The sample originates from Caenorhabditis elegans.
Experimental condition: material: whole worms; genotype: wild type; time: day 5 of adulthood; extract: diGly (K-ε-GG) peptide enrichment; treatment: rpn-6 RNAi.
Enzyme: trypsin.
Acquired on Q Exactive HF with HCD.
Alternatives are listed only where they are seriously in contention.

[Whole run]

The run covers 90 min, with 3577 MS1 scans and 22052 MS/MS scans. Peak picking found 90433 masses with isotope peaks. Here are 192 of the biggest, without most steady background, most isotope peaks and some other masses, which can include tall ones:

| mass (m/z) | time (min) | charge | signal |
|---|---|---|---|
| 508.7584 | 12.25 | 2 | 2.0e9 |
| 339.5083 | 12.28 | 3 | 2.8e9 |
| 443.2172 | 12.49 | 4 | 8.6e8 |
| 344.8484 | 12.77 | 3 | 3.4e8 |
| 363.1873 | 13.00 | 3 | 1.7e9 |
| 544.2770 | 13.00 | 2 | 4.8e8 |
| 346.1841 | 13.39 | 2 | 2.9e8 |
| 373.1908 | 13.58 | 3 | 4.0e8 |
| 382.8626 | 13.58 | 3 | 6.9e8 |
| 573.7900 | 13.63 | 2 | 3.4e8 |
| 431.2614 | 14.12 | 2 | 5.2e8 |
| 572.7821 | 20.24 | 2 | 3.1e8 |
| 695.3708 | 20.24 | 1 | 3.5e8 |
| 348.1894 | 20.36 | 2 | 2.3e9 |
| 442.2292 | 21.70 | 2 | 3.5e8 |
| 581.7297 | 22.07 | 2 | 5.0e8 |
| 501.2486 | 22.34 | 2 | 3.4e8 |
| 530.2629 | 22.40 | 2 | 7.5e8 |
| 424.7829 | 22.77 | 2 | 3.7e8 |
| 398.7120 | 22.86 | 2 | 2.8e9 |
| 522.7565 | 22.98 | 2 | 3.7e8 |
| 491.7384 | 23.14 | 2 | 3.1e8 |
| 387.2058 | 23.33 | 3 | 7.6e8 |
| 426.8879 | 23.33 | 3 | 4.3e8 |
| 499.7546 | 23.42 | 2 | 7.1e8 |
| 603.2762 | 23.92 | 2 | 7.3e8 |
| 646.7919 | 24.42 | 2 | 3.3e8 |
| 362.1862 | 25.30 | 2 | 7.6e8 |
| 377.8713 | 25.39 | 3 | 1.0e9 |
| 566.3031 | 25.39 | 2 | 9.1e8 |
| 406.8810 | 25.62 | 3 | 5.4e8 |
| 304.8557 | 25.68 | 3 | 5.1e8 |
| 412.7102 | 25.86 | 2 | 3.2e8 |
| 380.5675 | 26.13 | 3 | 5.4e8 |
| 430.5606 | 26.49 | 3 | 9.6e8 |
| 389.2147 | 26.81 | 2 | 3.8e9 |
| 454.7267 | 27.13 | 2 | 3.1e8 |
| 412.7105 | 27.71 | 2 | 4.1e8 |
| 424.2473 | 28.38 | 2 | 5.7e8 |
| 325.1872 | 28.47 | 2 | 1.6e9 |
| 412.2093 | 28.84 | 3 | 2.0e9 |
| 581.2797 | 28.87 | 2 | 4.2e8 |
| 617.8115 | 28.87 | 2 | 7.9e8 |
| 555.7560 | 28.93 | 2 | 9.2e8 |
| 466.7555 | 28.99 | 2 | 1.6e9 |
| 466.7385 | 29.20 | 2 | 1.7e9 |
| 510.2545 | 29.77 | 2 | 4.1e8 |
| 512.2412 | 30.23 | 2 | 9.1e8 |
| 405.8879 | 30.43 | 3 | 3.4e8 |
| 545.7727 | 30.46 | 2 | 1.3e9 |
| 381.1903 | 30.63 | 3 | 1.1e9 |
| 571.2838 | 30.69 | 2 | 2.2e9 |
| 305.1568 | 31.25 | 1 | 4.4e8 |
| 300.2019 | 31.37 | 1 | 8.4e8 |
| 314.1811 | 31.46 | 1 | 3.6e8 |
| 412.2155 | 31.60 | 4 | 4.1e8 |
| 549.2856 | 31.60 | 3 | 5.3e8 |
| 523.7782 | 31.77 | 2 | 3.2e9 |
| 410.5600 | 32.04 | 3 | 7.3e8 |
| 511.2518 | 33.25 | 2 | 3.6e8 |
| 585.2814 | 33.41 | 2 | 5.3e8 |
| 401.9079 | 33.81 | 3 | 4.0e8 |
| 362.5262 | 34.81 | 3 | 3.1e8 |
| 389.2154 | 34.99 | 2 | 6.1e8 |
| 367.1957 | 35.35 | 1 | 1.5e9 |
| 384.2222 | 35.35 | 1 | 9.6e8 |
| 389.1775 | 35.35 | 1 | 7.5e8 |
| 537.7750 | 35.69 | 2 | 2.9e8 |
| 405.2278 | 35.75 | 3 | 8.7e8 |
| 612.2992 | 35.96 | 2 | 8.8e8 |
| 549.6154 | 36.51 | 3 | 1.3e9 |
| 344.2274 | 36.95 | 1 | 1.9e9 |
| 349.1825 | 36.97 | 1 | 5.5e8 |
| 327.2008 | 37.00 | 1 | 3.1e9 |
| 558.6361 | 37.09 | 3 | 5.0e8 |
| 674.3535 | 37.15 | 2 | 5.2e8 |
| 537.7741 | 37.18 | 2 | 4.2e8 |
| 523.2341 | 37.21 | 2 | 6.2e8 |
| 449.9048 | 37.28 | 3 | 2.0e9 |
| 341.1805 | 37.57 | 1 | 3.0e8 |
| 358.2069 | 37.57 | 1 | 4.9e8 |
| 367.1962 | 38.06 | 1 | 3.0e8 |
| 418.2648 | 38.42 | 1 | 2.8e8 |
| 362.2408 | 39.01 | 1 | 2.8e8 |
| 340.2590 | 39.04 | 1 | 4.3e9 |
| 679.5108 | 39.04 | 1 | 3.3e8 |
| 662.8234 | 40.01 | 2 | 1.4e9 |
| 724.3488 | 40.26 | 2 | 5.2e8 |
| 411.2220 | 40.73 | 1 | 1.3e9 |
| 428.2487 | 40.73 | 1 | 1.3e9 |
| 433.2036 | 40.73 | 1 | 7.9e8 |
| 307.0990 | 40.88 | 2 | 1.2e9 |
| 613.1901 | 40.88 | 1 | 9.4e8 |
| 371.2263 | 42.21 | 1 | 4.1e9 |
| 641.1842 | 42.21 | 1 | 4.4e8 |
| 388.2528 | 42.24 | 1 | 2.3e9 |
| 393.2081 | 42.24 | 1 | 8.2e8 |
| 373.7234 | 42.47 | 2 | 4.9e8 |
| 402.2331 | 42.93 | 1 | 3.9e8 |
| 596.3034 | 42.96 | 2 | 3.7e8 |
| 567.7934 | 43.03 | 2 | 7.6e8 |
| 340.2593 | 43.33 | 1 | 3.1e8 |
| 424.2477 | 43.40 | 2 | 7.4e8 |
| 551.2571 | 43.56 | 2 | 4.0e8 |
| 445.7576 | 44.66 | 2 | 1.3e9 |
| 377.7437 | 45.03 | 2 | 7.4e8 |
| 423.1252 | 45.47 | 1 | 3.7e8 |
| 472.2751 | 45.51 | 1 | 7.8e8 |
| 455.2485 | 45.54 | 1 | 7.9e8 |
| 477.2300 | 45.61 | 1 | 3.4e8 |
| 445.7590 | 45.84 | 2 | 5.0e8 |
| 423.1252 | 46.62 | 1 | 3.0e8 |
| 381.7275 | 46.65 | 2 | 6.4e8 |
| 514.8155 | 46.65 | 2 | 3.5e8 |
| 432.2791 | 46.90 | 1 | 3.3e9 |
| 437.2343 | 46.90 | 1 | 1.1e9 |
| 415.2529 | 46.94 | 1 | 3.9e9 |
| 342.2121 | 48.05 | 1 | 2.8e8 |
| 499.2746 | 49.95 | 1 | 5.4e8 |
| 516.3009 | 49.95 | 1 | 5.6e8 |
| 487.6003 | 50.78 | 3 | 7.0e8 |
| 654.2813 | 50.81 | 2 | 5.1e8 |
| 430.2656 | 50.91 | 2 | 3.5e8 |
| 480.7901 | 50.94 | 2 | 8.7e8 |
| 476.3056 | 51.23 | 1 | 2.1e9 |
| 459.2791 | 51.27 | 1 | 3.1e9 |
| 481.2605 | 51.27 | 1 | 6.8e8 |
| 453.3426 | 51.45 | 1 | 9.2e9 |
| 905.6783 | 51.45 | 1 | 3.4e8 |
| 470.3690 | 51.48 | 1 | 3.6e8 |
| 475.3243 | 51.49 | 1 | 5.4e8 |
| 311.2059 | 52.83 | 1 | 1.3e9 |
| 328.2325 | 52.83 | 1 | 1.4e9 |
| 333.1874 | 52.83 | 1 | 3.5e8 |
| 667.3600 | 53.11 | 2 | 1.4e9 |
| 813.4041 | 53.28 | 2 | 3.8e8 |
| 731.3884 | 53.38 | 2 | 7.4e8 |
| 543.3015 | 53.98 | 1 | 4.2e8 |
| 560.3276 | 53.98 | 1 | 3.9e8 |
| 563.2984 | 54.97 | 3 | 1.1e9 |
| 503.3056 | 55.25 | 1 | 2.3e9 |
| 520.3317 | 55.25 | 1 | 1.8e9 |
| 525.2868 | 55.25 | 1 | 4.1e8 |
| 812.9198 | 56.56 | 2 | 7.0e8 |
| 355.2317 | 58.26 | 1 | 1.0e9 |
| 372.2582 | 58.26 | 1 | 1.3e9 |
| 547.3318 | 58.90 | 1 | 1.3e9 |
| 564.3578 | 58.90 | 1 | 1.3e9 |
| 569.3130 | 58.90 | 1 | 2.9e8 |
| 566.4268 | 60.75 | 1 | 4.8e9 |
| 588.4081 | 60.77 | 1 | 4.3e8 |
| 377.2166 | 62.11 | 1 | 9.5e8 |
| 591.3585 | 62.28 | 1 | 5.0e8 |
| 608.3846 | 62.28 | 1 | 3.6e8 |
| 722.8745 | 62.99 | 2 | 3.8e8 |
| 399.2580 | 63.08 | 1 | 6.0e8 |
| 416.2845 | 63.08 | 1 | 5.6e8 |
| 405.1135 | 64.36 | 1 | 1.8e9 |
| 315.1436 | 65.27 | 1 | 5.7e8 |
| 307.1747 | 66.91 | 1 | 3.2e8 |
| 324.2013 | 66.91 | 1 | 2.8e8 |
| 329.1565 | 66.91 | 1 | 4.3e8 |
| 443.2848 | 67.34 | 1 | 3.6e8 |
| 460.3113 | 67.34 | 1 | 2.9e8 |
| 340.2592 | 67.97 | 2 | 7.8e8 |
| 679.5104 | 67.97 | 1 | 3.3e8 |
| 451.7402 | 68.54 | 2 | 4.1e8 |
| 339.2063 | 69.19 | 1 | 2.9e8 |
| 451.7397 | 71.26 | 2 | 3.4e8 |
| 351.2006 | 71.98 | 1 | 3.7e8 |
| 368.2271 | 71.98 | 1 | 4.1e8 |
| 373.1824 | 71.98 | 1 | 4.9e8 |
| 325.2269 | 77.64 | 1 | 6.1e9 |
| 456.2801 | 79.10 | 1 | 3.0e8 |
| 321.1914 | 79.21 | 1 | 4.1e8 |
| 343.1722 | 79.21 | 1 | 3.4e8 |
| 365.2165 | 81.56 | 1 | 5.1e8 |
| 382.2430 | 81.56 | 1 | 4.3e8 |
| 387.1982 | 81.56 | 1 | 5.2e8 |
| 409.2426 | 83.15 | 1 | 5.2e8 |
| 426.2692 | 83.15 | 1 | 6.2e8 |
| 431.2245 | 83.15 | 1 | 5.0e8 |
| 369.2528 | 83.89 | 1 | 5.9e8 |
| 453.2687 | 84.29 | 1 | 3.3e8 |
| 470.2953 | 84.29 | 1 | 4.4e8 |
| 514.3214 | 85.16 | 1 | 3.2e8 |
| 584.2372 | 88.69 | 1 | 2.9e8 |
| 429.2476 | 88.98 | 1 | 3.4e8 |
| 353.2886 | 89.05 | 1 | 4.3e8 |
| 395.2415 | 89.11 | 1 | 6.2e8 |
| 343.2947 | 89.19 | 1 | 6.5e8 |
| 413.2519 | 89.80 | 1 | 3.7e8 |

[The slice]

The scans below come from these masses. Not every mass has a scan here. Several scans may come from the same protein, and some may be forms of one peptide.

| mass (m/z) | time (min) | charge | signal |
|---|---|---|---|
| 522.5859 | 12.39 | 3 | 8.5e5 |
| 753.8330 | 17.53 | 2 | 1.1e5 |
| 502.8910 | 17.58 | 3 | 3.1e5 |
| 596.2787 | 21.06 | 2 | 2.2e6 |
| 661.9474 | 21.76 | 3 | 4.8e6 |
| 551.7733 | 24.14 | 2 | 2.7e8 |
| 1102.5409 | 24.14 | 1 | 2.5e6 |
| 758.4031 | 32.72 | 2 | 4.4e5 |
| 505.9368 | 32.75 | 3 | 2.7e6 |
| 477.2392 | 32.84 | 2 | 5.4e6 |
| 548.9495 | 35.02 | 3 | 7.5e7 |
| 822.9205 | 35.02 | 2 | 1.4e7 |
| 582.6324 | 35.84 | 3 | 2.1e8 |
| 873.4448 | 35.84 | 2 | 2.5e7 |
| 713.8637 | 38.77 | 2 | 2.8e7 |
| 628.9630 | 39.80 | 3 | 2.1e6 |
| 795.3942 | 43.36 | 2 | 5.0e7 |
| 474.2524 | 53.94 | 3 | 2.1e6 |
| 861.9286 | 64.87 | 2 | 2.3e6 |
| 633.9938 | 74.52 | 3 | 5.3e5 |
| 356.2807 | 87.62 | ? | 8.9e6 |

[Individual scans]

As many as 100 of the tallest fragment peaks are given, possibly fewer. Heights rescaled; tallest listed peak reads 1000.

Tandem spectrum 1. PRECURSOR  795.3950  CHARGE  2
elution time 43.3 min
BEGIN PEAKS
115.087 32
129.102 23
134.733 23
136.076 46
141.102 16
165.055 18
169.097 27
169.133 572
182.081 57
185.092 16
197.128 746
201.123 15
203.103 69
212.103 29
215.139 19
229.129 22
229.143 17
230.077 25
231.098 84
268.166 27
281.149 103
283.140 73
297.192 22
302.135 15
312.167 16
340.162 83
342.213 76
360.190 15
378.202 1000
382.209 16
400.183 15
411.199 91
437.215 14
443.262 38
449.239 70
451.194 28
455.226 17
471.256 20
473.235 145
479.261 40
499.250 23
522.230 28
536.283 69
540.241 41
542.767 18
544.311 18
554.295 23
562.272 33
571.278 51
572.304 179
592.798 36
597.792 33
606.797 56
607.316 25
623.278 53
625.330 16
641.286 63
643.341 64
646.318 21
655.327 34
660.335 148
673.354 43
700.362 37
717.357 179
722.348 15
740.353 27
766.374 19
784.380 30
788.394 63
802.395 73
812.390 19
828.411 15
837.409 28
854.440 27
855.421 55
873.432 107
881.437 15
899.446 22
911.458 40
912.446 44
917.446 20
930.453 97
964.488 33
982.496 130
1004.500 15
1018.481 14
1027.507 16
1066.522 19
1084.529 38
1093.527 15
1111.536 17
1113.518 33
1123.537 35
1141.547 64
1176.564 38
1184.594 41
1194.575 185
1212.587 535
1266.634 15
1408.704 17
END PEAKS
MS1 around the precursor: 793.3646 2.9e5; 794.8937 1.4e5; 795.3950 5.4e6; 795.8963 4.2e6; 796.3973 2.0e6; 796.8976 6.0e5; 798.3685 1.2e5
Best candidate: TEK(+114.04)VTEAGPGGAPVY (confident, 99%)
Source protein: Plectin/eS10 N-terminal domain-containing protein (rps-10, O01869)
Peaks accounted for: imm. Y 136.076, int. AP-CO 141.102, int. AP 169.097, int. PV-CO 169.133, y1+ 182.081, int. PV 197.128, int. VT 201.123, a2+ 203.103, int. GPG 212.103, b2+ 231.098, int. APV 268.166, y2+ 281.149, int. AGPG 283.140, int. TEA 302.135, int. K(+114.04)V 342.213, y3-H2O+ 360.190, y3+ 378.202, b7++ 437.215, int. K(+114.04)VT 443.262, y4+ 449.239, b3-H2O+ 455.226, int. EK(+114.04)V 471.256, b3+ 473.235, int. PGGAPV 479.261, b10++ 542.767, a4+ 544.311, b4-H2O+ 554.295, b11-H2O++ 562.272, b11++ 571.278, b4+ 572.304, b12-H2O++ 597.792, b12++ 606.797, b13-H2O++ 646.318, b13++ 655.327, y7+ 660.335, b5+ 673.354, y8+ 717.357, b6-H2O+ 784.380, y9+ 788.394, b6+ 802.395, b7-H2O+ 855.421, b7+ 873.432, b8-H2O+ 912.446, b8+ 930.453, y11+ 1018.481, b9+ 1027.507, b10-H2O+ 1066.522, b10+ 1084.529, b11-H2O+ 1123.537, b11+ 1141.547, a12+ 1184.594, b12-H2O+ 1194.575, b12+ 1212.587, b14+ 1408.704

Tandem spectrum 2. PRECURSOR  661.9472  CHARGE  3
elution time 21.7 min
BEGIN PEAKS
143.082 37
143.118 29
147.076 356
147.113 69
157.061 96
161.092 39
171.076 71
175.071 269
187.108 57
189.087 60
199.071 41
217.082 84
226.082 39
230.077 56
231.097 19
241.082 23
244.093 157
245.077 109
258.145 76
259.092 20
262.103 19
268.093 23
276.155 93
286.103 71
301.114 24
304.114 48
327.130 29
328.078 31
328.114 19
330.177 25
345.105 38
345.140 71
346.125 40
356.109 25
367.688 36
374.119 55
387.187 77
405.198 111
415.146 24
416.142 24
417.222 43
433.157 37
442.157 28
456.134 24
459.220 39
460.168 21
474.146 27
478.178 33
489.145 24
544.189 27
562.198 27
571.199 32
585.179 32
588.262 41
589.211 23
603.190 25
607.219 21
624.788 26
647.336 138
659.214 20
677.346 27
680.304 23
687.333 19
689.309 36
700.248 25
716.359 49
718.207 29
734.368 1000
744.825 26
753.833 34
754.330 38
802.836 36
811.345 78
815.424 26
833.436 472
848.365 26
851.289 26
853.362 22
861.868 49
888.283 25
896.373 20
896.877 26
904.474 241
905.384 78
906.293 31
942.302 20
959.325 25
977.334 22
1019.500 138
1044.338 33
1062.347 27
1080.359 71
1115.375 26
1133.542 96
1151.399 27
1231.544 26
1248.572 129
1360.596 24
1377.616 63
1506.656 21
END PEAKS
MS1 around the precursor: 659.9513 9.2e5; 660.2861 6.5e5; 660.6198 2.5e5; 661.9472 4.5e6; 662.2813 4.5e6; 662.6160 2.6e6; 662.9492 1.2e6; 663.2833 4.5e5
Best candidate: SSSTDEEDNDAVSK(+114.04)EEK (confident, 99%)
Source protein: HAlF transporter (PGP related) (haf-7, Q9U275)
Peaks accounted for: a2+ 147.076, y1+ 147.113, b2-H2O+ 157.061, int. ST-CO 161.092, int. ST-H2O 171.076, b2+ 175.071, int. VS 187.108, int. ST 189.087, int. TD-H2O 199.071, int. TD 217.082, int. DN 230.077, int. EE-CO 231.097, int. EE-H2O 241.082, b3-H2O+ 244.093, int. DE 245.077, y2-H2O+ 258.145, int. EE 259.092, b3+ 262.103, y2+ 276.155, int. STD-H2O 286.103, int. NDA 301.114, int. STD 304.114, int. TDE-H2O 328.114, int. SK(+114.04) 330.177, int. DND 345.105, b4-H2O+ 345.140, int. TDE 346.125, int. DEE-H2O 356.109, y5++ 367.688, int. DEE 374.119, y3-H2O+ 387.187, y3+ 405.198, int. DNDA 416.142, y6++ 417.222, int. STDE 433.157, int. SK(+114.04)E 459.220, b5-H2O+ 460.168, int. EDND 474.146, b5+ 478.178, int. DEED 489.145, int. SK(+114.04)EE 588.262, b6-H2O+ 589.211, b6+ 607.219, y10++ 624.788, y4+ 647.336, y11-H2O++ 680.304, y11++ 689.309, y5-H2O+ 716.359, y5+ 734.368, y12-H2O++ 744.825, y12++ 753.833, y12++ 13C 754.330, y13-NH3++ 802.836, y13++ 811.345, y6-H2O+ 815.424, y6+ 833.436, b8+ 851.289, y14-NH3++ 853.362, y14++ 861.868, y15-H2O++ 896.373, y15-NH3++ 896.877, y7+ 904.474, y15++ 905.384, y8+ 1019.500, b10-H2O+ 1062.347, b10+ 1080.359, y9+ 1133.542, b11+ 1151.399, y10-NH3+ 1231.544, y10+ 1248.572, y11-NH3+ 1360.596, y11+ 1377.616, y12+ 1506.656

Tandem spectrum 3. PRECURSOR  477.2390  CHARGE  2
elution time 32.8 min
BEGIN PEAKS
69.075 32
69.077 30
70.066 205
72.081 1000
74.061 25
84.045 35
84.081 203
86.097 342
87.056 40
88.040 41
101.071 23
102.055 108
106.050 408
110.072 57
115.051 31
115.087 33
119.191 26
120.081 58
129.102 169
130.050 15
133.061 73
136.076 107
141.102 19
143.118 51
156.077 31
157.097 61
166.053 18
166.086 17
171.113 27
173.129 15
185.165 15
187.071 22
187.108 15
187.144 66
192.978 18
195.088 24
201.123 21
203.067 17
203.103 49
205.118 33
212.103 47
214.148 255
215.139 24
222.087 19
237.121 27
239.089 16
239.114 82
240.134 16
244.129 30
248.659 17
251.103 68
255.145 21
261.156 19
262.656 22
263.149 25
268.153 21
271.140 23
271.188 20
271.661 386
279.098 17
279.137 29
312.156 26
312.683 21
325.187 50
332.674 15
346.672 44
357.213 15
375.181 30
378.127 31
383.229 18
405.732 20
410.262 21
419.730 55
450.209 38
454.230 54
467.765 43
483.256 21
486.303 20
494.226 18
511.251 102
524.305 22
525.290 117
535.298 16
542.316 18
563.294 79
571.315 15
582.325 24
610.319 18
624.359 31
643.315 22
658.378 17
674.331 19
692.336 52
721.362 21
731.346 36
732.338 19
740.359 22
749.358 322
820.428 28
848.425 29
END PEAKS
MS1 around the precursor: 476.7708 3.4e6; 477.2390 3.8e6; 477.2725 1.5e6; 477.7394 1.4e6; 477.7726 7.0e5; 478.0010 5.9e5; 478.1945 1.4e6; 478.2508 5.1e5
Best candidate: THPNIEGVS (confident, 98%)
Source protein: Plectin/eS10 N-terminal domain-containing protein (rps-10, O01869)
Peaks accounted for: imm. P 70.066, imm. V 72.081, a1+ 74.061, imm. E-H2O 84.045, imm. L/I 86.097, imm. N 87.056, y1-H2O+ 88.040, imm. E 102.055, y1+ 106.050, imm. H 110.072, int. GV-CO 129.102, int. GV 157.097, int. EG 187.071, y2-H2O+ 187.108, y2+ 205.118, int. PN 212.103, b2+ 239.114, y3-H2O+ 244.129, int. PNI 325.187, b6++ 346.672, b7++ 375.181, b4+ 450.209, int. PNIE 454.230, int. PNIEG 511.251, a5+ 535.298, b5+ 563.294, int. PNIEGV 610.319, b6-H2O+ 674.331, b6+ 692.336, a7+ 721.362, b7-H2O+ 731.346, b7-NH3+ 732.338, b7+ 749.358, a8+ 820.428, b8+ 848.425

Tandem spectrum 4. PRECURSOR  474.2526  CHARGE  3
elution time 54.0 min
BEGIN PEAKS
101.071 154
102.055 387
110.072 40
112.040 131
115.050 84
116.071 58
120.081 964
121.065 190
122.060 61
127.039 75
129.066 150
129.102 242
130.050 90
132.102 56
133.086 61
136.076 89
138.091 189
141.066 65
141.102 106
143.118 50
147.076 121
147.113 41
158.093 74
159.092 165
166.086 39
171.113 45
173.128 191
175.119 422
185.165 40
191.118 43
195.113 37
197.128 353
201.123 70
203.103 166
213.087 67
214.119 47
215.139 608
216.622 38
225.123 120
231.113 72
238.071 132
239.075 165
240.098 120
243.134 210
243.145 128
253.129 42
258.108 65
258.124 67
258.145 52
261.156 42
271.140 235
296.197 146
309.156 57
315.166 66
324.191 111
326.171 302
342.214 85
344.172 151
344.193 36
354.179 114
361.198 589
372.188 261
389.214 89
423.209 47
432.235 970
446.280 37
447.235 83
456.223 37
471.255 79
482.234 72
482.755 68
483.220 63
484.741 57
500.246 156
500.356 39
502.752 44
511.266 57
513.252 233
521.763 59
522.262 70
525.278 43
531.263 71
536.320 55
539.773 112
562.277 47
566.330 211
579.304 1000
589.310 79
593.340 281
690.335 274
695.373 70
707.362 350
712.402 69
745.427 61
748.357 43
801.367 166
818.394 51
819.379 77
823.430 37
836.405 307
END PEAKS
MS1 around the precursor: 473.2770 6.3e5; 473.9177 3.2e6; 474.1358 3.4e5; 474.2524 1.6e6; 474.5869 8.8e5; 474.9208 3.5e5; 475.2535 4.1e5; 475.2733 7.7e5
Best candidate: ELVK(+114.04)EQFAWR at M+1 (confident, 99%)
Source protein: Plectin/eS10 N-terminal domain-containing protein (rps-10, O01869)
Peaks accounted for: imm. Q 101.071, a1+ 102.055, imm. F 120.081, y1-NH3+ 158.093, imm. W 159.092, y1+ 175.119, a2+ 215.139, y3++ 216.622, b2-H2O+ 225.123, int. EQ-H2O 240.098, b2+ 243.134, int. EQ 258.108, int. AW 258.124, b3-H2O+ 324.191, int. VK(+114.04) 342.214, y2-NH3+ 344.172, int. K(+114.04)E-CO 344.193, int. K(+114.04)E-H2O 354.179, y2+ 361.198, int. K(+114.04)E 372.188, y3+ 432.235, int. VK(+114.04)E 471.255, int. K(+114.04)EQ-H2O 482.234, int. K(+114.04)EQ 500.246, b8-NH3++ 521.763, b8-NH3++ 13C 522.262, y7-NH3++ 531.263, y7++ 539.773, y4-NH3+ 562.277, b4-H2O+ 566.330, y4+ 579.304, y8++ 589.310, y5-NH3+ 690.335, b5-H2O+ 695.373, y5+ 707.362, y6-H2O+ 818.394, y6-NH3+ 819.379, b6-H2O+ 823.430, y6+ 836.405

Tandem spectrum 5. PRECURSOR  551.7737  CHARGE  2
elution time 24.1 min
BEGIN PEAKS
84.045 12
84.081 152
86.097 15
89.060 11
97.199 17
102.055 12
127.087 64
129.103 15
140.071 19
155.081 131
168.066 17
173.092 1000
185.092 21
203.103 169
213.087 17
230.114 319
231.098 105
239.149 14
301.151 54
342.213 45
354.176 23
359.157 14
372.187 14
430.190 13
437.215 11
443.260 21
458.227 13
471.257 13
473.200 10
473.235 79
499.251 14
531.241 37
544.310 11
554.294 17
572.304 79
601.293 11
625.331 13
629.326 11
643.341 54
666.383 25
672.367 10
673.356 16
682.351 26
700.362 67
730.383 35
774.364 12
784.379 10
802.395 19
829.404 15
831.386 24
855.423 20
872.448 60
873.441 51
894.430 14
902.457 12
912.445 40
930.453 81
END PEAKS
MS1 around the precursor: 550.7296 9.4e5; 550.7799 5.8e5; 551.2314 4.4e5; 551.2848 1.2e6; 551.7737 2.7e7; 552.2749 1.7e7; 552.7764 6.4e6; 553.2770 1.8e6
Compared with scan 1, this peptide measures about 487.24 Da lighter. Recurring here: that scan's b2+, b3+, b4+, b5+, b6+, b7++ and b8+. Moved by the same mass: scan 1's y7+ to 173.092 (y2+ here), y8+ to 230.114 (y3+ here), y9+ to 301.151 (y4+ here), y11+ to 531.241 (y6+ here).
Best candidate: TEK(+114.04)VTEAGPG (confident, 99%)
Source protein: Plectin/eS10 N-terminal domain-containing protein (rps-10, O01869)
Peaks accounted for: imm. E-H2O 84.045, imm. E 102.055, y2-H2O+ 155.081, y2+ 173.092, a2+ 203.103, b2-H2O+ 213.087, y3+ 230.114, b2+ 231.098, y4+ 301.151, int. K(+114.04)V 342.213, int. EK(+114.04)-H2O 354.176, int. TEAG 359.157, int. EK(+114.04) 372.187, y5+ 430.190, b7++ 437.215, int. K(+114.04)VT 443.260, int. EK(+114.04)V 471.257, b3+ 473.235, y6+ 531.241, a4+ 544.310, b4-H2O+ 554.294, b4+ 572.304, b5+ 673.356, b6-H2O+ 784.379, b6+ 802.395, b7-H2O+ 855.423, y8+ 872.448, a8+ 902.457, b8-H2O+ 912.445, b8+ 930.453

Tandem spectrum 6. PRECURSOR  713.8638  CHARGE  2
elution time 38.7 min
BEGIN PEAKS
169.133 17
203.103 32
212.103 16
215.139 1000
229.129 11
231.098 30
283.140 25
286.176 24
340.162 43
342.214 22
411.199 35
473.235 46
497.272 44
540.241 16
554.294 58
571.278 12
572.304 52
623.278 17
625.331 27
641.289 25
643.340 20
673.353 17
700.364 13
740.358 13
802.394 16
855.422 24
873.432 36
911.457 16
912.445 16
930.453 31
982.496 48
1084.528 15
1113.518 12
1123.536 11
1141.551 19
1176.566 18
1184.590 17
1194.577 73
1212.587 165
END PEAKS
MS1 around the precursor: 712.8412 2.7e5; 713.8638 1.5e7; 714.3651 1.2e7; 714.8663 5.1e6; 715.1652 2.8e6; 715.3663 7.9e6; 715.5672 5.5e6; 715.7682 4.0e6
Compared with scan 1, this peptide measures about 163.06 Da lighter. Recurring here: scan 1's b5+, b6+, b7+, b8+, b10+, b11+, b11++ and b12+. Moved by the same mass: that scan's y3+ to 215.139 (y2+ here), y4+ to 286.176 (y3+ here), y7+ to 497.272 (y6+ here), y8+ to 554.294 (y7+ here), y9+ to 625.331 (y8+ here).
Best candidate: TEK(+114.04)VTEAGPGGAPV (confident, 99%)
Source protein: Plectin/eS10 N-terminal domain-containing protein (rps-10, O01869)
Peaks accounted for: a2+ 203.103, int. GPG 212.103, y2+ 215.139, b2+ 231.098, int. AGPG 283.140, y3+ 286.176, int. K(+114.04)V 342.214, b3+ 473.235, y6+ 497.272, y7+ 554.294, b11++ 571.278, b4+ 572.304, y8+ 625.331, b5+ 673.353, b6+ 802.394, y10+ 855.422, b7+ 873.432, b8-H2O+ 912.445, b8+ 930.453, b10+ 1084.528, b11-H2O+ 1123.536, b11+ 1141.551, a12+ 1184.590, b12-H2O+ 1194.577, b12+ 1212.587

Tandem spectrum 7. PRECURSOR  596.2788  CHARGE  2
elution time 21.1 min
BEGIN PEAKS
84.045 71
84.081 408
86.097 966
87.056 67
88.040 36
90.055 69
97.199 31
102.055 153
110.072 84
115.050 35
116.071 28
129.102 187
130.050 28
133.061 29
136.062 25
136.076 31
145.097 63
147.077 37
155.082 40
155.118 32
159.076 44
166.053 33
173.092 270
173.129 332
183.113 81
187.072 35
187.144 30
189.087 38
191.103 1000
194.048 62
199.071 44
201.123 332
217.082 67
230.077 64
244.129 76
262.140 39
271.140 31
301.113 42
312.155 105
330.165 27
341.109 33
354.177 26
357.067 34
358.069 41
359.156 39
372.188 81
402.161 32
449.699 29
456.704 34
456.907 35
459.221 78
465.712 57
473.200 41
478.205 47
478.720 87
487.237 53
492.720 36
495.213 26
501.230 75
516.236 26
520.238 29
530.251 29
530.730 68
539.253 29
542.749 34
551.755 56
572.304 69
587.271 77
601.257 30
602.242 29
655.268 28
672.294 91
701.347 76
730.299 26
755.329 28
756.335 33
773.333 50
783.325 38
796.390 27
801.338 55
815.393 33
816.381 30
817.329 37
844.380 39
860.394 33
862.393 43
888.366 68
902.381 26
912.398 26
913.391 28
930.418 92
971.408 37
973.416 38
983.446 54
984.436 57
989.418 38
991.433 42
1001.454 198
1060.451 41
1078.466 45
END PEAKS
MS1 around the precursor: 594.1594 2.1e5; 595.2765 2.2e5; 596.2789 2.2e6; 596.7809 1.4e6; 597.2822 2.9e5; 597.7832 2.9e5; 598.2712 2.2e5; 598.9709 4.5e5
Best candidate: LSEK(+114.04)ENDATA (confident, 99%)
Source protein: HAlF transporter (PGP related) (haf-7, Q9U275)
Peaks accounted for: imm. E-H2O 84.045, imm. L/I 86.097, imm. N 87.056, imm. D 88.040, y1+ 90.055, imm. E 102.055, int. DA-CO 159.076, y2-H2O+ 173.092, a2+ 173.129, b2-H2O+ 183.113, int. DA 187.072, int. SE-CO 189.087, y2+ 191.103, int. SE-H2O 199.071, b2+ 201.123, int. SE 217.082, int. ND 230.077, y3-H2O+ 244.129, y3+ 262.140, int. NDA 301.113, b3-H2O+ 312.155, b3+ 330.165, int. EK(+114.04)-H2O 354.177, y4-H2O+ 359.156, int. EK(+114.04) 372.188, int. NDAT 402.161, b7-H2O++ 456.704, int. SEK(+114.04) 459.221, b7++ 465.712, y5-H2O+ 473.200, b8-NH3++ 492.720, b8++ 501.230, y9-H2O++ 530.730, b9-H2O++ 542.749, b9++ 551.755, b4+ 572.304, precursor-H2O++ 587.271, int. K(+114.04)END 601.257, y6-H2O+ 602.242, b5+ 701.347, b6+ 815.393, y7-H2O+ 844.380, y7+ 862.393, b7-H2O+ 912.398, b7-NH3+ 913.391, b7+ 930.418, y8-H2O+ 973.416, b8-H2O+ 983.446, b8-NH3+ 984.436, y8+ 991.433, b8+ 1001.454, y9-H2O+ 1060.451, y9+ 1078.466

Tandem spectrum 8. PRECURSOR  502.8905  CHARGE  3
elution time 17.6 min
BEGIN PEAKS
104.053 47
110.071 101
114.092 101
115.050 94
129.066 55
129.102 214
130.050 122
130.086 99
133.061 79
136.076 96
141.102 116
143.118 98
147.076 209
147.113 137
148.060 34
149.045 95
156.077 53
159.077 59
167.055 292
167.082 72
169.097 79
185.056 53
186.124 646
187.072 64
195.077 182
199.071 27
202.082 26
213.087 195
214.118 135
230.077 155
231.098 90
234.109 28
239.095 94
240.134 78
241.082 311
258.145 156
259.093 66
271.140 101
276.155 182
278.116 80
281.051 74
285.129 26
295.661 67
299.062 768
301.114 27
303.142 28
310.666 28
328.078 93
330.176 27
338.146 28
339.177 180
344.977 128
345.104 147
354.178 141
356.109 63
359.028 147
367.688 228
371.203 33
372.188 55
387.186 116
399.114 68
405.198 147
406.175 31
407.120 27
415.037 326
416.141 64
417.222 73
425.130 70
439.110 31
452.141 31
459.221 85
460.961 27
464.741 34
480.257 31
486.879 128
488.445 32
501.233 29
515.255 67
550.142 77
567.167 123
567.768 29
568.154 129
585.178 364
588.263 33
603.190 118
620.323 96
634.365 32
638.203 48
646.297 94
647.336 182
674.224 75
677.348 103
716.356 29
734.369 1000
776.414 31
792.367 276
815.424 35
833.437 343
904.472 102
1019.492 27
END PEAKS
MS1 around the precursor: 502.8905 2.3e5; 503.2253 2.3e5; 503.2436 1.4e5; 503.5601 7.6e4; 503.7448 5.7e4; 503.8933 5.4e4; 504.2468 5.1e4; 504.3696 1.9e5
Against scan 2, this peptide measures about 477.17 Da lighter. The peaks in common include scan 2's y3+, y4+, y5+, y5++, y6+, y6++, y7+ and y8+. Shifted by that mass: that scan's b10+ to 603.190 (b5+ here), b11+ to 674.224 (b6+ here).
Best candidate: EEDNDAVSK(+114.04)EEK (confident, 99%)
Source protein: HAlF transporter (PGP related) (haf-7, Q9U275)
Peaks accounted for: y1-H2O+ 129.102, y1-NH3+ 130.086, y1+ 147.113, a2+ 231.098, b2-H2O+ 241.082, y2-H2O+ 258.145, b2+ 259.093, y2+ 276.155, int. NDA 301.114, int. DND 345.104, b3-H2O+ 356.109, y5++ 367.688, y3-H2O+ 387.186, y3+ 405.198, int. DNDA 416.141, y6++ 417.222, int. SK(+114.04)E 459.221, int. K(+114.04)EE 501.233, b5-H2O+ 585.178, int. SK(+114.04)EE 588.263, b5+ 603.190, y4+ 647.336, b6+ 674.224, y5-H2O+ 716.356, y5+ 734.369, y6-H2O+ 815.424, y6+ 833.437, y7+ 904.472, y8+ 1019.492

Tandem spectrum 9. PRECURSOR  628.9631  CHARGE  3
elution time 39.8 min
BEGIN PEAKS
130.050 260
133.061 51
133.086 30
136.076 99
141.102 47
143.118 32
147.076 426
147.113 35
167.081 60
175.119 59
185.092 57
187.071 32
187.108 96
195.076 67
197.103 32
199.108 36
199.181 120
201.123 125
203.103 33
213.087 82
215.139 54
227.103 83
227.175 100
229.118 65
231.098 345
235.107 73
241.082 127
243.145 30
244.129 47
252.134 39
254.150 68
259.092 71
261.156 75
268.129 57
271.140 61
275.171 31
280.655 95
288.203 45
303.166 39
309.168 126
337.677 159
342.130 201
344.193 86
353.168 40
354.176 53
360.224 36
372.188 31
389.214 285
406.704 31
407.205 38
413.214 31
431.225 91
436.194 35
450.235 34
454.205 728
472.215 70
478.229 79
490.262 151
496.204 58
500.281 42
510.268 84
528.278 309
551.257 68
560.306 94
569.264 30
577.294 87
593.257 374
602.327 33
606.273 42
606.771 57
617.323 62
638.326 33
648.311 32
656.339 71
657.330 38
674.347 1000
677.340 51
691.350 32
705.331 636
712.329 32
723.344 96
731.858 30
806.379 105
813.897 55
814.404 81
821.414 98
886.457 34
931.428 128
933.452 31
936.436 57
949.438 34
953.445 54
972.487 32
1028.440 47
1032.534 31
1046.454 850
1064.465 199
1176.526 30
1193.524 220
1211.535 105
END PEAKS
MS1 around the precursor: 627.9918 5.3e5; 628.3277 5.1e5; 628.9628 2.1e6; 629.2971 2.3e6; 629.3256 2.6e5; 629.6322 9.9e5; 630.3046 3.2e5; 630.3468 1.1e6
Best candidate: EEGRPPGPEDFPSTK(+114.04)Q (confident, 99%)
Source protein: Protein pat-12 (pat-12, Q95QA6)
Peaks accounted for: y1-NH3+ 130.050, y1+ 147.076, int. PS-H2O 167.081, int. PS 185.092, int. EG 187.071, int. PE-CO 199.108, int. PE 227.103, a2+ 231.098, b2-H2O+ 241.082, int. PPG 252.134, b2+ 259.092, y5++ 337.677, int. PED 342.130, int. TK(+114.04) 344.193, b7-H2O++ 353.168, y2-NH3+ 372.188, y2+ 389.214, int. STK(+114.04)-H2O 413.214, int. STK(+114.04) 431.225, b4-H2O+ 454.205, b4+ 472.215, int. PPGPE 478.229, y3+ 490.262, int. PGPED 496.204, int. PSTK(+114.04) 528.278, b5-H2O+ 551.257, b5+ 569.264, y4+ 577.294, int. PPGPED 593.257, b11++ 606.273, b11++ 13C 606.771, b6-H2O+ 648.311, y5-H2O+ 656.339, y5+ 674.347, b7-H2O+ 705.331, b7+ 723.344, y14++ 813.897, y14++ 13C 814.404, y6+ 821.414, b9-H2O+ 931.428, y7+ 936.436, b9+ 949.438, b10-H2O+ 1046.454, b10+ 1064.465, b11-H2O+ 1193.524, b11+ 1211.535

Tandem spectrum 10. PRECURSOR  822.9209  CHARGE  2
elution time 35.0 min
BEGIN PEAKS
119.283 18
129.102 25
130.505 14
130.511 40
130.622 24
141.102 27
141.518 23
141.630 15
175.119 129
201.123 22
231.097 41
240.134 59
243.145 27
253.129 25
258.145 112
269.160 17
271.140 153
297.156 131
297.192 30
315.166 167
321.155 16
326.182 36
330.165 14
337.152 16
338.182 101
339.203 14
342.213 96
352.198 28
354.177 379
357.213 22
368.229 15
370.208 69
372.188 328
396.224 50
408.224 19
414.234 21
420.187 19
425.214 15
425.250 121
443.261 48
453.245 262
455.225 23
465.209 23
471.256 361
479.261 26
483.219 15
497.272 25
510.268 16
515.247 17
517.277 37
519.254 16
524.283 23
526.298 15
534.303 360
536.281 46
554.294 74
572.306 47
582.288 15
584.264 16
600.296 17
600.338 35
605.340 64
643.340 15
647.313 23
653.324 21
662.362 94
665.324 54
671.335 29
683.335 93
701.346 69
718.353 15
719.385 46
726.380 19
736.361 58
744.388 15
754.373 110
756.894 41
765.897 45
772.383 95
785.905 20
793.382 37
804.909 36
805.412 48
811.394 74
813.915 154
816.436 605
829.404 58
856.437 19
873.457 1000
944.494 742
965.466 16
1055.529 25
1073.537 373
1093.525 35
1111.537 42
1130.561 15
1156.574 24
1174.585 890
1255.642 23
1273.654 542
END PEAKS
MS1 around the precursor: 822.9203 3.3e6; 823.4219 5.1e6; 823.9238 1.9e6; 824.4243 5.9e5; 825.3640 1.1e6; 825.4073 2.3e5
Best candidate: EK(+114.04)VTEAGPGGAPVYR (confident, 99%)
Source protein: Plectin/eS10 N-terminal domain-containing protein (rps-10, O01869)
Peaks accounted for: y1+ 175.119, int. VT 201.123, int. TE 231.097, y2-NH3+ 321.155, int. VTE 330.165, y2+ 338.182, int. K(+114.04)V 342.213, b2-H2O+ 354.177, b2+ 372.188, a3+ 443.261, b3-H2O+ 453.245, b3+ 471.256, int. PGGAPV 479.261, y4-NH3+ 517.277, y4+ 534.303, b4-H2O+ 554.294, b4+ 572.306, y5+ 605.340, y6+ 662.362, b5-H2O+ 683.335, b5+ 701.346, y7+ 719.385, a6+ 744.388, b6-H2O+ 754.373, b6+ 772.383, b7-H2O+ 811.394, precursor-H2O++ 813.915, y8+ 816.436, b7+ 829.404, y9-NH3+ 856.437, y9+ 873.457, y10+ 944.494, b9-H2O+ 965.466, y11-H2O+ 1055.529, y11+ 1073.537, b11-H2O+ 1093.525, b11+ 1111.537, y12-H2O+ 1156.574, y12+ 1174.585, y13-H2O+ 1255.642, y13+ 1273.654

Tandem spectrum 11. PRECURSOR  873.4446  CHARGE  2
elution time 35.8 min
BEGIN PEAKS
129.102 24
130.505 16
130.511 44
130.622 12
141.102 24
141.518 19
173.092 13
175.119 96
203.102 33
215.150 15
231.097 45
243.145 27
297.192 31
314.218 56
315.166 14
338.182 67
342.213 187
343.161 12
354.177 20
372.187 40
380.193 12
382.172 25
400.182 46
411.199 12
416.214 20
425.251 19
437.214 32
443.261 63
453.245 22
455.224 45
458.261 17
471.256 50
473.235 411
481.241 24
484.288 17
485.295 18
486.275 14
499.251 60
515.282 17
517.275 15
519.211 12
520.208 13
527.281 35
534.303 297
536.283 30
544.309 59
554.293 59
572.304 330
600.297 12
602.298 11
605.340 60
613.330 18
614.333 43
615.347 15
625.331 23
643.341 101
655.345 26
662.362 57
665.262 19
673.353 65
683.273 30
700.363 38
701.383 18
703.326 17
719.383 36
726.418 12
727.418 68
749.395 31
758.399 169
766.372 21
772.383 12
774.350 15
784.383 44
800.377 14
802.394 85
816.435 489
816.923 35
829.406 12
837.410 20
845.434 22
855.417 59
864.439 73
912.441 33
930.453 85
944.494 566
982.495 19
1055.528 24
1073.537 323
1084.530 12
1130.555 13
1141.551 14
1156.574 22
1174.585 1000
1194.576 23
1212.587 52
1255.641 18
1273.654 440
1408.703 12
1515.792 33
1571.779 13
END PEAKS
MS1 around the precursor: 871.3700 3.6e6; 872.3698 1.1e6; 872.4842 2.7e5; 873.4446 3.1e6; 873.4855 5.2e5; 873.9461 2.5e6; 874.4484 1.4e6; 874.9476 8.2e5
Against scan 10, the neutral mass is about 101.05 Da heavier. The peaks in common include that scan's y5+, y6+, y7+, y8+, y10+, y11+, y12+ and y13+. Shifted by that mass: scan 10's b2+ to 473.235 (b3+ here), b3+ to 572.304 (b4+ here), b4+ to 673.353 (b5+ here), b5+ to 802.394 (b6+ here), b7+ to 930.453 (b8+ here).
Best candidate: TEK(+114.04)VTEAGPGGAPVYR (confident, 99%)
Source protein: Plectin/eS10 N-terminal domain-containing protein (rps-10, O01869)
Peaks accounted for: y1+ 175.119, a2+ 203.102, b2+ 231.097, int. K(+114.04)V-CO 314.218, y2+ 338.182, int. K(+114.04)V 342.213, int. EK(+114.04)-H2O 354.177, int. EK(+114.04) 372.187, int. PGGAP 380.193, int. K(+114.04)VT-H2O 425.251, int. K(+114.04)VT 443.261, int. EK(+114.04)V-H2O 453.245, b3-H2O+ 455.224, int. EK(+114.04)V 471.256, b3+ 473.235, y4-NH3+ 517.275, y4+ 534.303, a4+ 544.309, b4-H2O+ 554.293, b4+ 572.304, y5+ 605.340, b5-H2O+ 655.345, y6+ 662.362, b5+ 673.353, y7+ 719.383, y14-H2O++ 749.395, y14++ 758.399, b6-H2O+ 784.383, b6+ 802.394, y8+ 816.435, b7-H2O+ 855.417, precursor-H2O++ 864.439, b8-H2O+ 912.441, b8+ 930.453, y10+ 944.494, y11-H2O+ 1055.528, y11+ 1073.537, b10+ 1084.530, b11+ 1141.551, y12-H2O+ 1156.574, y12+ 1174.585, b12-H2O+ 1194.576, b12+ 1212.587, y13-H2O+ 1255.641, y13+ 1273.654, b14+ 1408.703, y14+ 1515.792, b15+ 1571.779

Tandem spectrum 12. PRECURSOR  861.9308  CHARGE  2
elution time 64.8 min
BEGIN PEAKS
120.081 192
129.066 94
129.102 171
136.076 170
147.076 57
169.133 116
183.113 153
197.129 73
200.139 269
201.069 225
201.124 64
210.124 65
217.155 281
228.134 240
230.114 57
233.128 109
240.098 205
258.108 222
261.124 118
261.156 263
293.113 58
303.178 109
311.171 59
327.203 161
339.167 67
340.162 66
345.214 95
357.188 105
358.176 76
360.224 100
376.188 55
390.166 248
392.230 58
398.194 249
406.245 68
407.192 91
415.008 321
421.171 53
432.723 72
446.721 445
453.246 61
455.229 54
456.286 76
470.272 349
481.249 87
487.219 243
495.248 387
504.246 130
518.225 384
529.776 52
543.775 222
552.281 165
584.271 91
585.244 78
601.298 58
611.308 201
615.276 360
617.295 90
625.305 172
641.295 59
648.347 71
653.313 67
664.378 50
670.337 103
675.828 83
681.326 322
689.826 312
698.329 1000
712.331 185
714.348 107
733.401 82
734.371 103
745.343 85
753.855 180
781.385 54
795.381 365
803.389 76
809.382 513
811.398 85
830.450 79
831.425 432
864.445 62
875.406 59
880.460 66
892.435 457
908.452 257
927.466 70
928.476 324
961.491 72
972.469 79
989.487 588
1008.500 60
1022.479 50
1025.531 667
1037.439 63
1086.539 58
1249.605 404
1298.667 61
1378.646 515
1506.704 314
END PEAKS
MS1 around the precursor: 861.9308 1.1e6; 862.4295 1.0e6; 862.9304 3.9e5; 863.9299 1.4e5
Best candidate: K(+114.04)NIC(+125.05)PPPPYEQVV (confident, 99%)
Source protein: Uncharacterized protein (CELE_F08F1.3, O17390)
Peaks accounted for: imm. Y 136.076, int. NI-CO 200.139, y2+ 217.155, int. NI 228.134, int. EQ-CO 230.114, int. PY-CO 233.128, int. EQ-H2O 240.098, int. EQ 258.108, int. PY 261.124, int. YE 293.113, y3-H2O+ 327.203, b2-NH3+ 340.162, y3+ 345.214, b2+ 357.188, int. PPY 358.176, int. PYE 390.166, int. YEQ 421.171, b6++ 446.721, b3-NH3+ 453.246, int. PPPY 455.229, b3+ 470.272, int. PPYE 487.219, b7++ 495.248, int. PYEQ 518.225, b8++ 543.775, int. PPPPY 552.281, int. PPPYE 584.271, int. PPYEQ 615.276, int. PYEQV 617.295, b9++ 625.305, a4+ 670.337, int. PPPPYE 681.326, b10++ 689.826, b4+ 698.329, int. PPPYEQ 712.331, int. PPYEQV 714.348, y6+ 734.371, b11-NH3++ 745.343, b11++ 753.855, b5+ 795.381, b12++ 803.389, y7+ 831.425, a6+ 864.445, b6-NH3+ 875.406, b6+ 892.435, y8+ 928.476, a7+ 961.491, b7-NH3+ 972.469, b7+ 989.487, y9-NH3+ 1008.500, y9+ 1025.531, b8+ 1086.539, b9+ 1249.605, b10+ 1378.646, b11+ 1506.704

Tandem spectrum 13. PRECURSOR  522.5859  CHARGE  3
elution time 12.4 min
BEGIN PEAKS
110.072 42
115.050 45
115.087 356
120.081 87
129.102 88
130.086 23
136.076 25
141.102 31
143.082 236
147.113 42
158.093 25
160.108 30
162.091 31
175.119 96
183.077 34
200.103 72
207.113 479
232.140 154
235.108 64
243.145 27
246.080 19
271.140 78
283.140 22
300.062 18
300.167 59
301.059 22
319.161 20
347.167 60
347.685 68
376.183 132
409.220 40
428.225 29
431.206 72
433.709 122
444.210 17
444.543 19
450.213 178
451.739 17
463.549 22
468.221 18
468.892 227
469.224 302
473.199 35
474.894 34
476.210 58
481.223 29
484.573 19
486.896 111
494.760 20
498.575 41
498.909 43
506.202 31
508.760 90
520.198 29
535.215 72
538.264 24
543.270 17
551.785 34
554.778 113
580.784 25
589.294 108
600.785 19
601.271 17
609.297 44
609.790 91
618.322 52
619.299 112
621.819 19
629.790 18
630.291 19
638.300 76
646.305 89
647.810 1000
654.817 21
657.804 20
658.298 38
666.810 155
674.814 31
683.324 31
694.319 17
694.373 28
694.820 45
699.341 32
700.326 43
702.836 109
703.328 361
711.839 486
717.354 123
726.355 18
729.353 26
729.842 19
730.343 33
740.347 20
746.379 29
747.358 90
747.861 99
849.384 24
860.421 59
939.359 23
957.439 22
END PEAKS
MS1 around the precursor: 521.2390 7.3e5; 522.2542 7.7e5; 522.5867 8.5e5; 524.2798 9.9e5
Best candidate: AAQGEK(+114.04)GDREAYR at M+1 (confident, 99%)
Source protein: Plectin/eS10 N-terminal domain-containing protein (rps-10, O01869)
Peaks accounted for: a2+ 115.087, imm. Y 136.076, b2+ 143.082, y1-NH3+ 158.093, y1+ 175.119, int. AQ 200.103, int. AY-CO 207.113, int. AY 235.108, a3+ 243.145, b3+ 271.140, int. K(+114.04)G 300.167, y5++ 347.685, y3+ 409.220, y7++ 433.709, y11+++ 474.894, y12+++ 498.575, y12+++ 13C 498.909, y4+ 538.264, y8++ 554.778, y9++ 619.299, y10++ 647.810, b6+ 699.341, y11-H2O++ 702.836, y11-NH3++ 703.328, y11++ 711.839, y12++ 747.358, y12++ 13C 747.861, y7-NH3+ 849.384

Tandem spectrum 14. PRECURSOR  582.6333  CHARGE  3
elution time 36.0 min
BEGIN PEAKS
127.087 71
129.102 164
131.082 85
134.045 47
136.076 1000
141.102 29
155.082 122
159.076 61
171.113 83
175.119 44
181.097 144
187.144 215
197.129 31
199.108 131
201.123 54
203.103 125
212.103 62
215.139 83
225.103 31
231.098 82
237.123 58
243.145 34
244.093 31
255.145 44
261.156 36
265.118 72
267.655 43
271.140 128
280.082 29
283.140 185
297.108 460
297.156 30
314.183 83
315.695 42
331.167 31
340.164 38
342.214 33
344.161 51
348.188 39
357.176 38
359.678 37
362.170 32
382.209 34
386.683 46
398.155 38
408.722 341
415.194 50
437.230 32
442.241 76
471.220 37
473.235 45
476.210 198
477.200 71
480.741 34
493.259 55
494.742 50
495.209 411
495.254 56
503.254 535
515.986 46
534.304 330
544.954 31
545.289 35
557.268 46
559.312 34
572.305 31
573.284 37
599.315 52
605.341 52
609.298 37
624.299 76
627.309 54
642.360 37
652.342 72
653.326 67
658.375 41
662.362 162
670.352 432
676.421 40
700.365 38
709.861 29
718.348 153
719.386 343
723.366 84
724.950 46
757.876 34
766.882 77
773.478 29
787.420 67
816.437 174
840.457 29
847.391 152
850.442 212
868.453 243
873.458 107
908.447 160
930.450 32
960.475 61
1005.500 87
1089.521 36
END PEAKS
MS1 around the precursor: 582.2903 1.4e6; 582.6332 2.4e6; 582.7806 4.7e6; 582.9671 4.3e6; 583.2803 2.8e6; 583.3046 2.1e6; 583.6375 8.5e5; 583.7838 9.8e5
The same neutral mass as scan 11, at another charge and at about the same time. Recurring here: scan 11's b4+, b8+, y1+, y4+, y5+, y6+, y7+ and y8+.
Best candidate: TEK(+114.04)VTEAGPGGAPVYR (confident, 99%)
Source protein: Plectin/eS10 N-terminal domain-containing protein (rps-10, O01869)
Peaks accounted for: imm. Y 136.076, y1+ 175.119, a2+ 203.103, int. GPG 212.103, b2+ 231.098, b3++ 237.123, y4++ 267.655, int. AGPG 283.140, y8++ 408.722, y9++ 437.230, b3+ 473.235, y4+ 534.304, b4+ 572.305, y5+ 605.341, y6+ 662.362, y7+ 719.386, y8+ 816.437, y9+ 873.458, b8+ 930.450

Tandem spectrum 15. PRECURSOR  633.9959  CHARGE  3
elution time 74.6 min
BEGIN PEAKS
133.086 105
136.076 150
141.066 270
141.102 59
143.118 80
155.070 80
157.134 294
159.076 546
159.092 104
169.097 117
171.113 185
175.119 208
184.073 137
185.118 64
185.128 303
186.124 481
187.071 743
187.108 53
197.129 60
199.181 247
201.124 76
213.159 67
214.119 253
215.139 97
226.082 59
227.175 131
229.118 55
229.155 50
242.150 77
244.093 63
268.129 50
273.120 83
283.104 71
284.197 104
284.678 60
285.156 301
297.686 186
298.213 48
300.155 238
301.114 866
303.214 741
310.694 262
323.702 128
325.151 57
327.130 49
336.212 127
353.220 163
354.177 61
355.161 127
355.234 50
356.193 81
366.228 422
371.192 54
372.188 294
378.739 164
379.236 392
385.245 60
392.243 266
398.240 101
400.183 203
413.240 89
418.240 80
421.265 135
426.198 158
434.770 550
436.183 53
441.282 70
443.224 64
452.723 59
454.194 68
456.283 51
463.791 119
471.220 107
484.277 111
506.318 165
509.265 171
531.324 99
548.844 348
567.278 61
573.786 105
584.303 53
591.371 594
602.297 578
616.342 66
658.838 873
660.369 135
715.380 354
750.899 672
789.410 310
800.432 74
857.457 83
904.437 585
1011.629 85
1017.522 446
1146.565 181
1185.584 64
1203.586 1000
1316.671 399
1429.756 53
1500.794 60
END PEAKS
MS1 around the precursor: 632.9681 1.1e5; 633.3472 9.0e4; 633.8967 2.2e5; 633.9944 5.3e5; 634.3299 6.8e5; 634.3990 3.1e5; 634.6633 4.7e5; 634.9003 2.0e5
Best candidate: GENVAIIGEIDEELDKR (confident, 99%)
Source protein: U6 snRNA-associated Sm-like protein LSm8 (lsm-8, Q95XD4)
Peaks accounted for: int. VA-CO 143.118, int. AI-CO 157.134, a2+ 159.076, int. VA 171.113, y1+ 175.119, int. AI 185.128, int. NV-CO 186.124, b2+ 187.071, int. II-CO 199.181, int. ID-CO 201.124, int. NV 214.119, int. EN-H2O 226.082, int. II 227.175, int. ID 229.118, int. EN 244.093, a3+ 273.120, b3-H2O+ 283.104, int. VAI 284.197, int. NVA 285.156, int. AII 298.213, int. IGE 300.155, b3+ 301.114, y2+ 303.214, int. AIIG 355.234, a4+ 372.188, int. NVAI 398.240, b4+ 400.183, int. IIGE 413.240, y3+ 418.240, a5+ 443.224, y7++ 452.723, b5-NH3+ 454.194, b5+ 471.220, y8++ 509.265, y4+ 531.324, b6-NH3+ 567.278, y9++ 573.786, b6+ 584.303, y10++ 602.297, y11++ 658.838, y5+ 660.369, y12++ 715.380, y13++ 750.899, y6+ 789.410, y14++ 800.432, y15++ 857.457, y7+ 904.437, y8+ 1017.522, y9+ 1146.565, y10-H2O+ 1185.584, y10+ 1203.586, y11+ 1316.671, y12+ 1429.756, y13+ 1500.794

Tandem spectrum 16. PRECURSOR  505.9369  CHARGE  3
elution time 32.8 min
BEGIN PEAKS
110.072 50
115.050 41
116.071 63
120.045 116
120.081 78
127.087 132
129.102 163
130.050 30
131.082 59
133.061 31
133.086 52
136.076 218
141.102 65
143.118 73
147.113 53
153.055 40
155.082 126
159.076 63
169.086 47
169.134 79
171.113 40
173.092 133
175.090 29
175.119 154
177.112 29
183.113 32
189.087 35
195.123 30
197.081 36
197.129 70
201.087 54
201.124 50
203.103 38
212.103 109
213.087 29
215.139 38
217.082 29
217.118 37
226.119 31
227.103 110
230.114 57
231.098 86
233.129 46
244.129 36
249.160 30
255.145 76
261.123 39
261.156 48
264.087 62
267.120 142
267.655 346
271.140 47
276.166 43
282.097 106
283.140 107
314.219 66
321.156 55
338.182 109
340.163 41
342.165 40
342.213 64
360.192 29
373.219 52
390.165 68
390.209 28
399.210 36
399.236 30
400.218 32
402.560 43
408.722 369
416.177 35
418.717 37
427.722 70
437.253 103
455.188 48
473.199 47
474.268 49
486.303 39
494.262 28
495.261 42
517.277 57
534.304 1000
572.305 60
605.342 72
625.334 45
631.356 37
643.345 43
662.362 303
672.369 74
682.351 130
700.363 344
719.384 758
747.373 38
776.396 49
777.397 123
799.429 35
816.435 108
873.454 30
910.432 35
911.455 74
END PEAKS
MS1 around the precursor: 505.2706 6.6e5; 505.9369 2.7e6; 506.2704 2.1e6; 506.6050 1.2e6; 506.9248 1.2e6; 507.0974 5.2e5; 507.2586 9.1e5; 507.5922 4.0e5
Relative to scan 10, this peptide measures about 129.04 Da lighter. Recurring here: that scan's y1+, y2+, y4+, y5+, y6+, y7+, y8+ and y9+. Moved by the same mass: that scan's b3+ to 342.213 (b2+ here), b5+ to 572.305 (b4+ here), b6+ to 643.345 (b5+ here), b7+ to 700.363 (b6+ here).
Best candidate: K(+114.04)VTEAGPGGAPVYR (confident, 99%)
Source protein: Plectin/eS10 N-terminal domain-containing protein (rps-10, O01869)
Peaks accounted for: int. GG 115.050, int. GP-CO 127.087, imm. Y 136.076, int. GP 155.082, int. PV-CO 169.134, int. EA-CO 173.092, y1+ 175.119, int. VT-H2O 183.113, int. PV 197.129, int. EA 201.087, int. VT 201.124, int. TE-CO 203.103, int. GPG 212.103, int. TE-H2O 213.087, int. AGP 226.119, int. TE 231.098, y4++ 267.655, int. AGPG 283.140, a2+ 314.219, y2-NH3+ 321.156, y2+ 338.182, b2+ 342.213, y7++ 360.192, b7-H2O++ 390.209, b7++ 399.210, y8++ 408.722, b8-H2O++ 418.717, b8++ 427.722, y3+ 437.253, y4-NH3+ 517.277, y4+ 534.304, b4+ 572.305, y5+ 605.342, b5-H2O+ 625.334, b5+ 643.345, y6+ 662.362, a6+ 672.369, b6-H2O+ 682.351, b6+ 700.363, y7+ 719.384, y8+ 816.435, y9+ 873.454, b9+ 911.455

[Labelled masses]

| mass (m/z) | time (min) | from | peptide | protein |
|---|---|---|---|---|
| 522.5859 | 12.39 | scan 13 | AAQGEK(+114.04)GDREAYR at M+1 | rps-10 |
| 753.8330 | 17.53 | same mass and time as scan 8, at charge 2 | EEDNDAVSK(+114.04)EEK | haf-7 |
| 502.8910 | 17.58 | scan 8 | EEDNDAVSK(+114.04)EEK | haf-7 |
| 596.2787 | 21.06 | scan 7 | LSEK(+114.04)ENDATA | haf-7 |
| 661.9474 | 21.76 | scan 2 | SSSTDEEDNDAVSK(+114.04)EEK | haf-7 |
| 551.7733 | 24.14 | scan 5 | TEK(+114.04)VTEAGPG | rps-10 |
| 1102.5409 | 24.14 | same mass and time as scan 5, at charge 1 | TEK(+114.04)VTEAGPG | rps-10 |
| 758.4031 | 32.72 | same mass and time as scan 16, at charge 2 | K(+114.04)VTEAGPGGAPVYR | rps-10 |
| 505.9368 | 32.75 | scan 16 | K(+114.04)VTEAGPGGAPVYR | rps-10 |
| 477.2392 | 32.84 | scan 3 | THPNIEGVS | rps-10 |
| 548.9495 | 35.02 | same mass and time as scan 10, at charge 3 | EK(+114.04)VTEAGPGGAPVYR | rps-10 |
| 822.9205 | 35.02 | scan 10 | EK(+114.04)VTEAGPGGAPVYR | rps-10 |
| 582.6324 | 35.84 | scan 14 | TEK(+114.04)VTEAGPGGAPVYR | rps-10 |
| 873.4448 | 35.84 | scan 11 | TEK(+114.04)VTEAGPGGAPVYR | rps-10 |
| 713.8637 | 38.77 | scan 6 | TEK(+114.04)VTEAGPGGAPV | rps-10 |
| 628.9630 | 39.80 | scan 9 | EEGRPPGPEDFPSTK(+114.04)Q | pat-12 |
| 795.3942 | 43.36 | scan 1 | TEK(+114.04)VTEAGPGGAPVY | rps-10 |
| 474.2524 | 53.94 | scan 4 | ELVK(+114.04)EQFAWR at M+1 | rps-10 |
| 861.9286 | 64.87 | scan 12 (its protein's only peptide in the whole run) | K(+114.04)NIC(+125.05)PPPPYEQVV | Uncharacterized protein (O17390) (rests on one peptide) |
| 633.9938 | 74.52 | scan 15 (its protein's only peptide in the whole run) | GENVAIIGEIDEELDKR | lsm-8 (rests on one peptide) |
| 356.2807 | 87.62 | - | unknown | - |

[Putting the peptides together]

- Scans 1, 3, 4, 5, 6, 10, 11, 13, 14 and 16: 9 peptides of Plectin/eS10 N-terminal domain-containing protein (rps-10, O01869). These scans cover residues 31-39, 54-63 and 110-138 of its 149 residues.
- Scans 2, 7 and 8: 3 peptides of HAlF transporter (PGP related) (haf-7, Q9U275). These scans cover residues 193-209 and 398-407 of its 807 residues.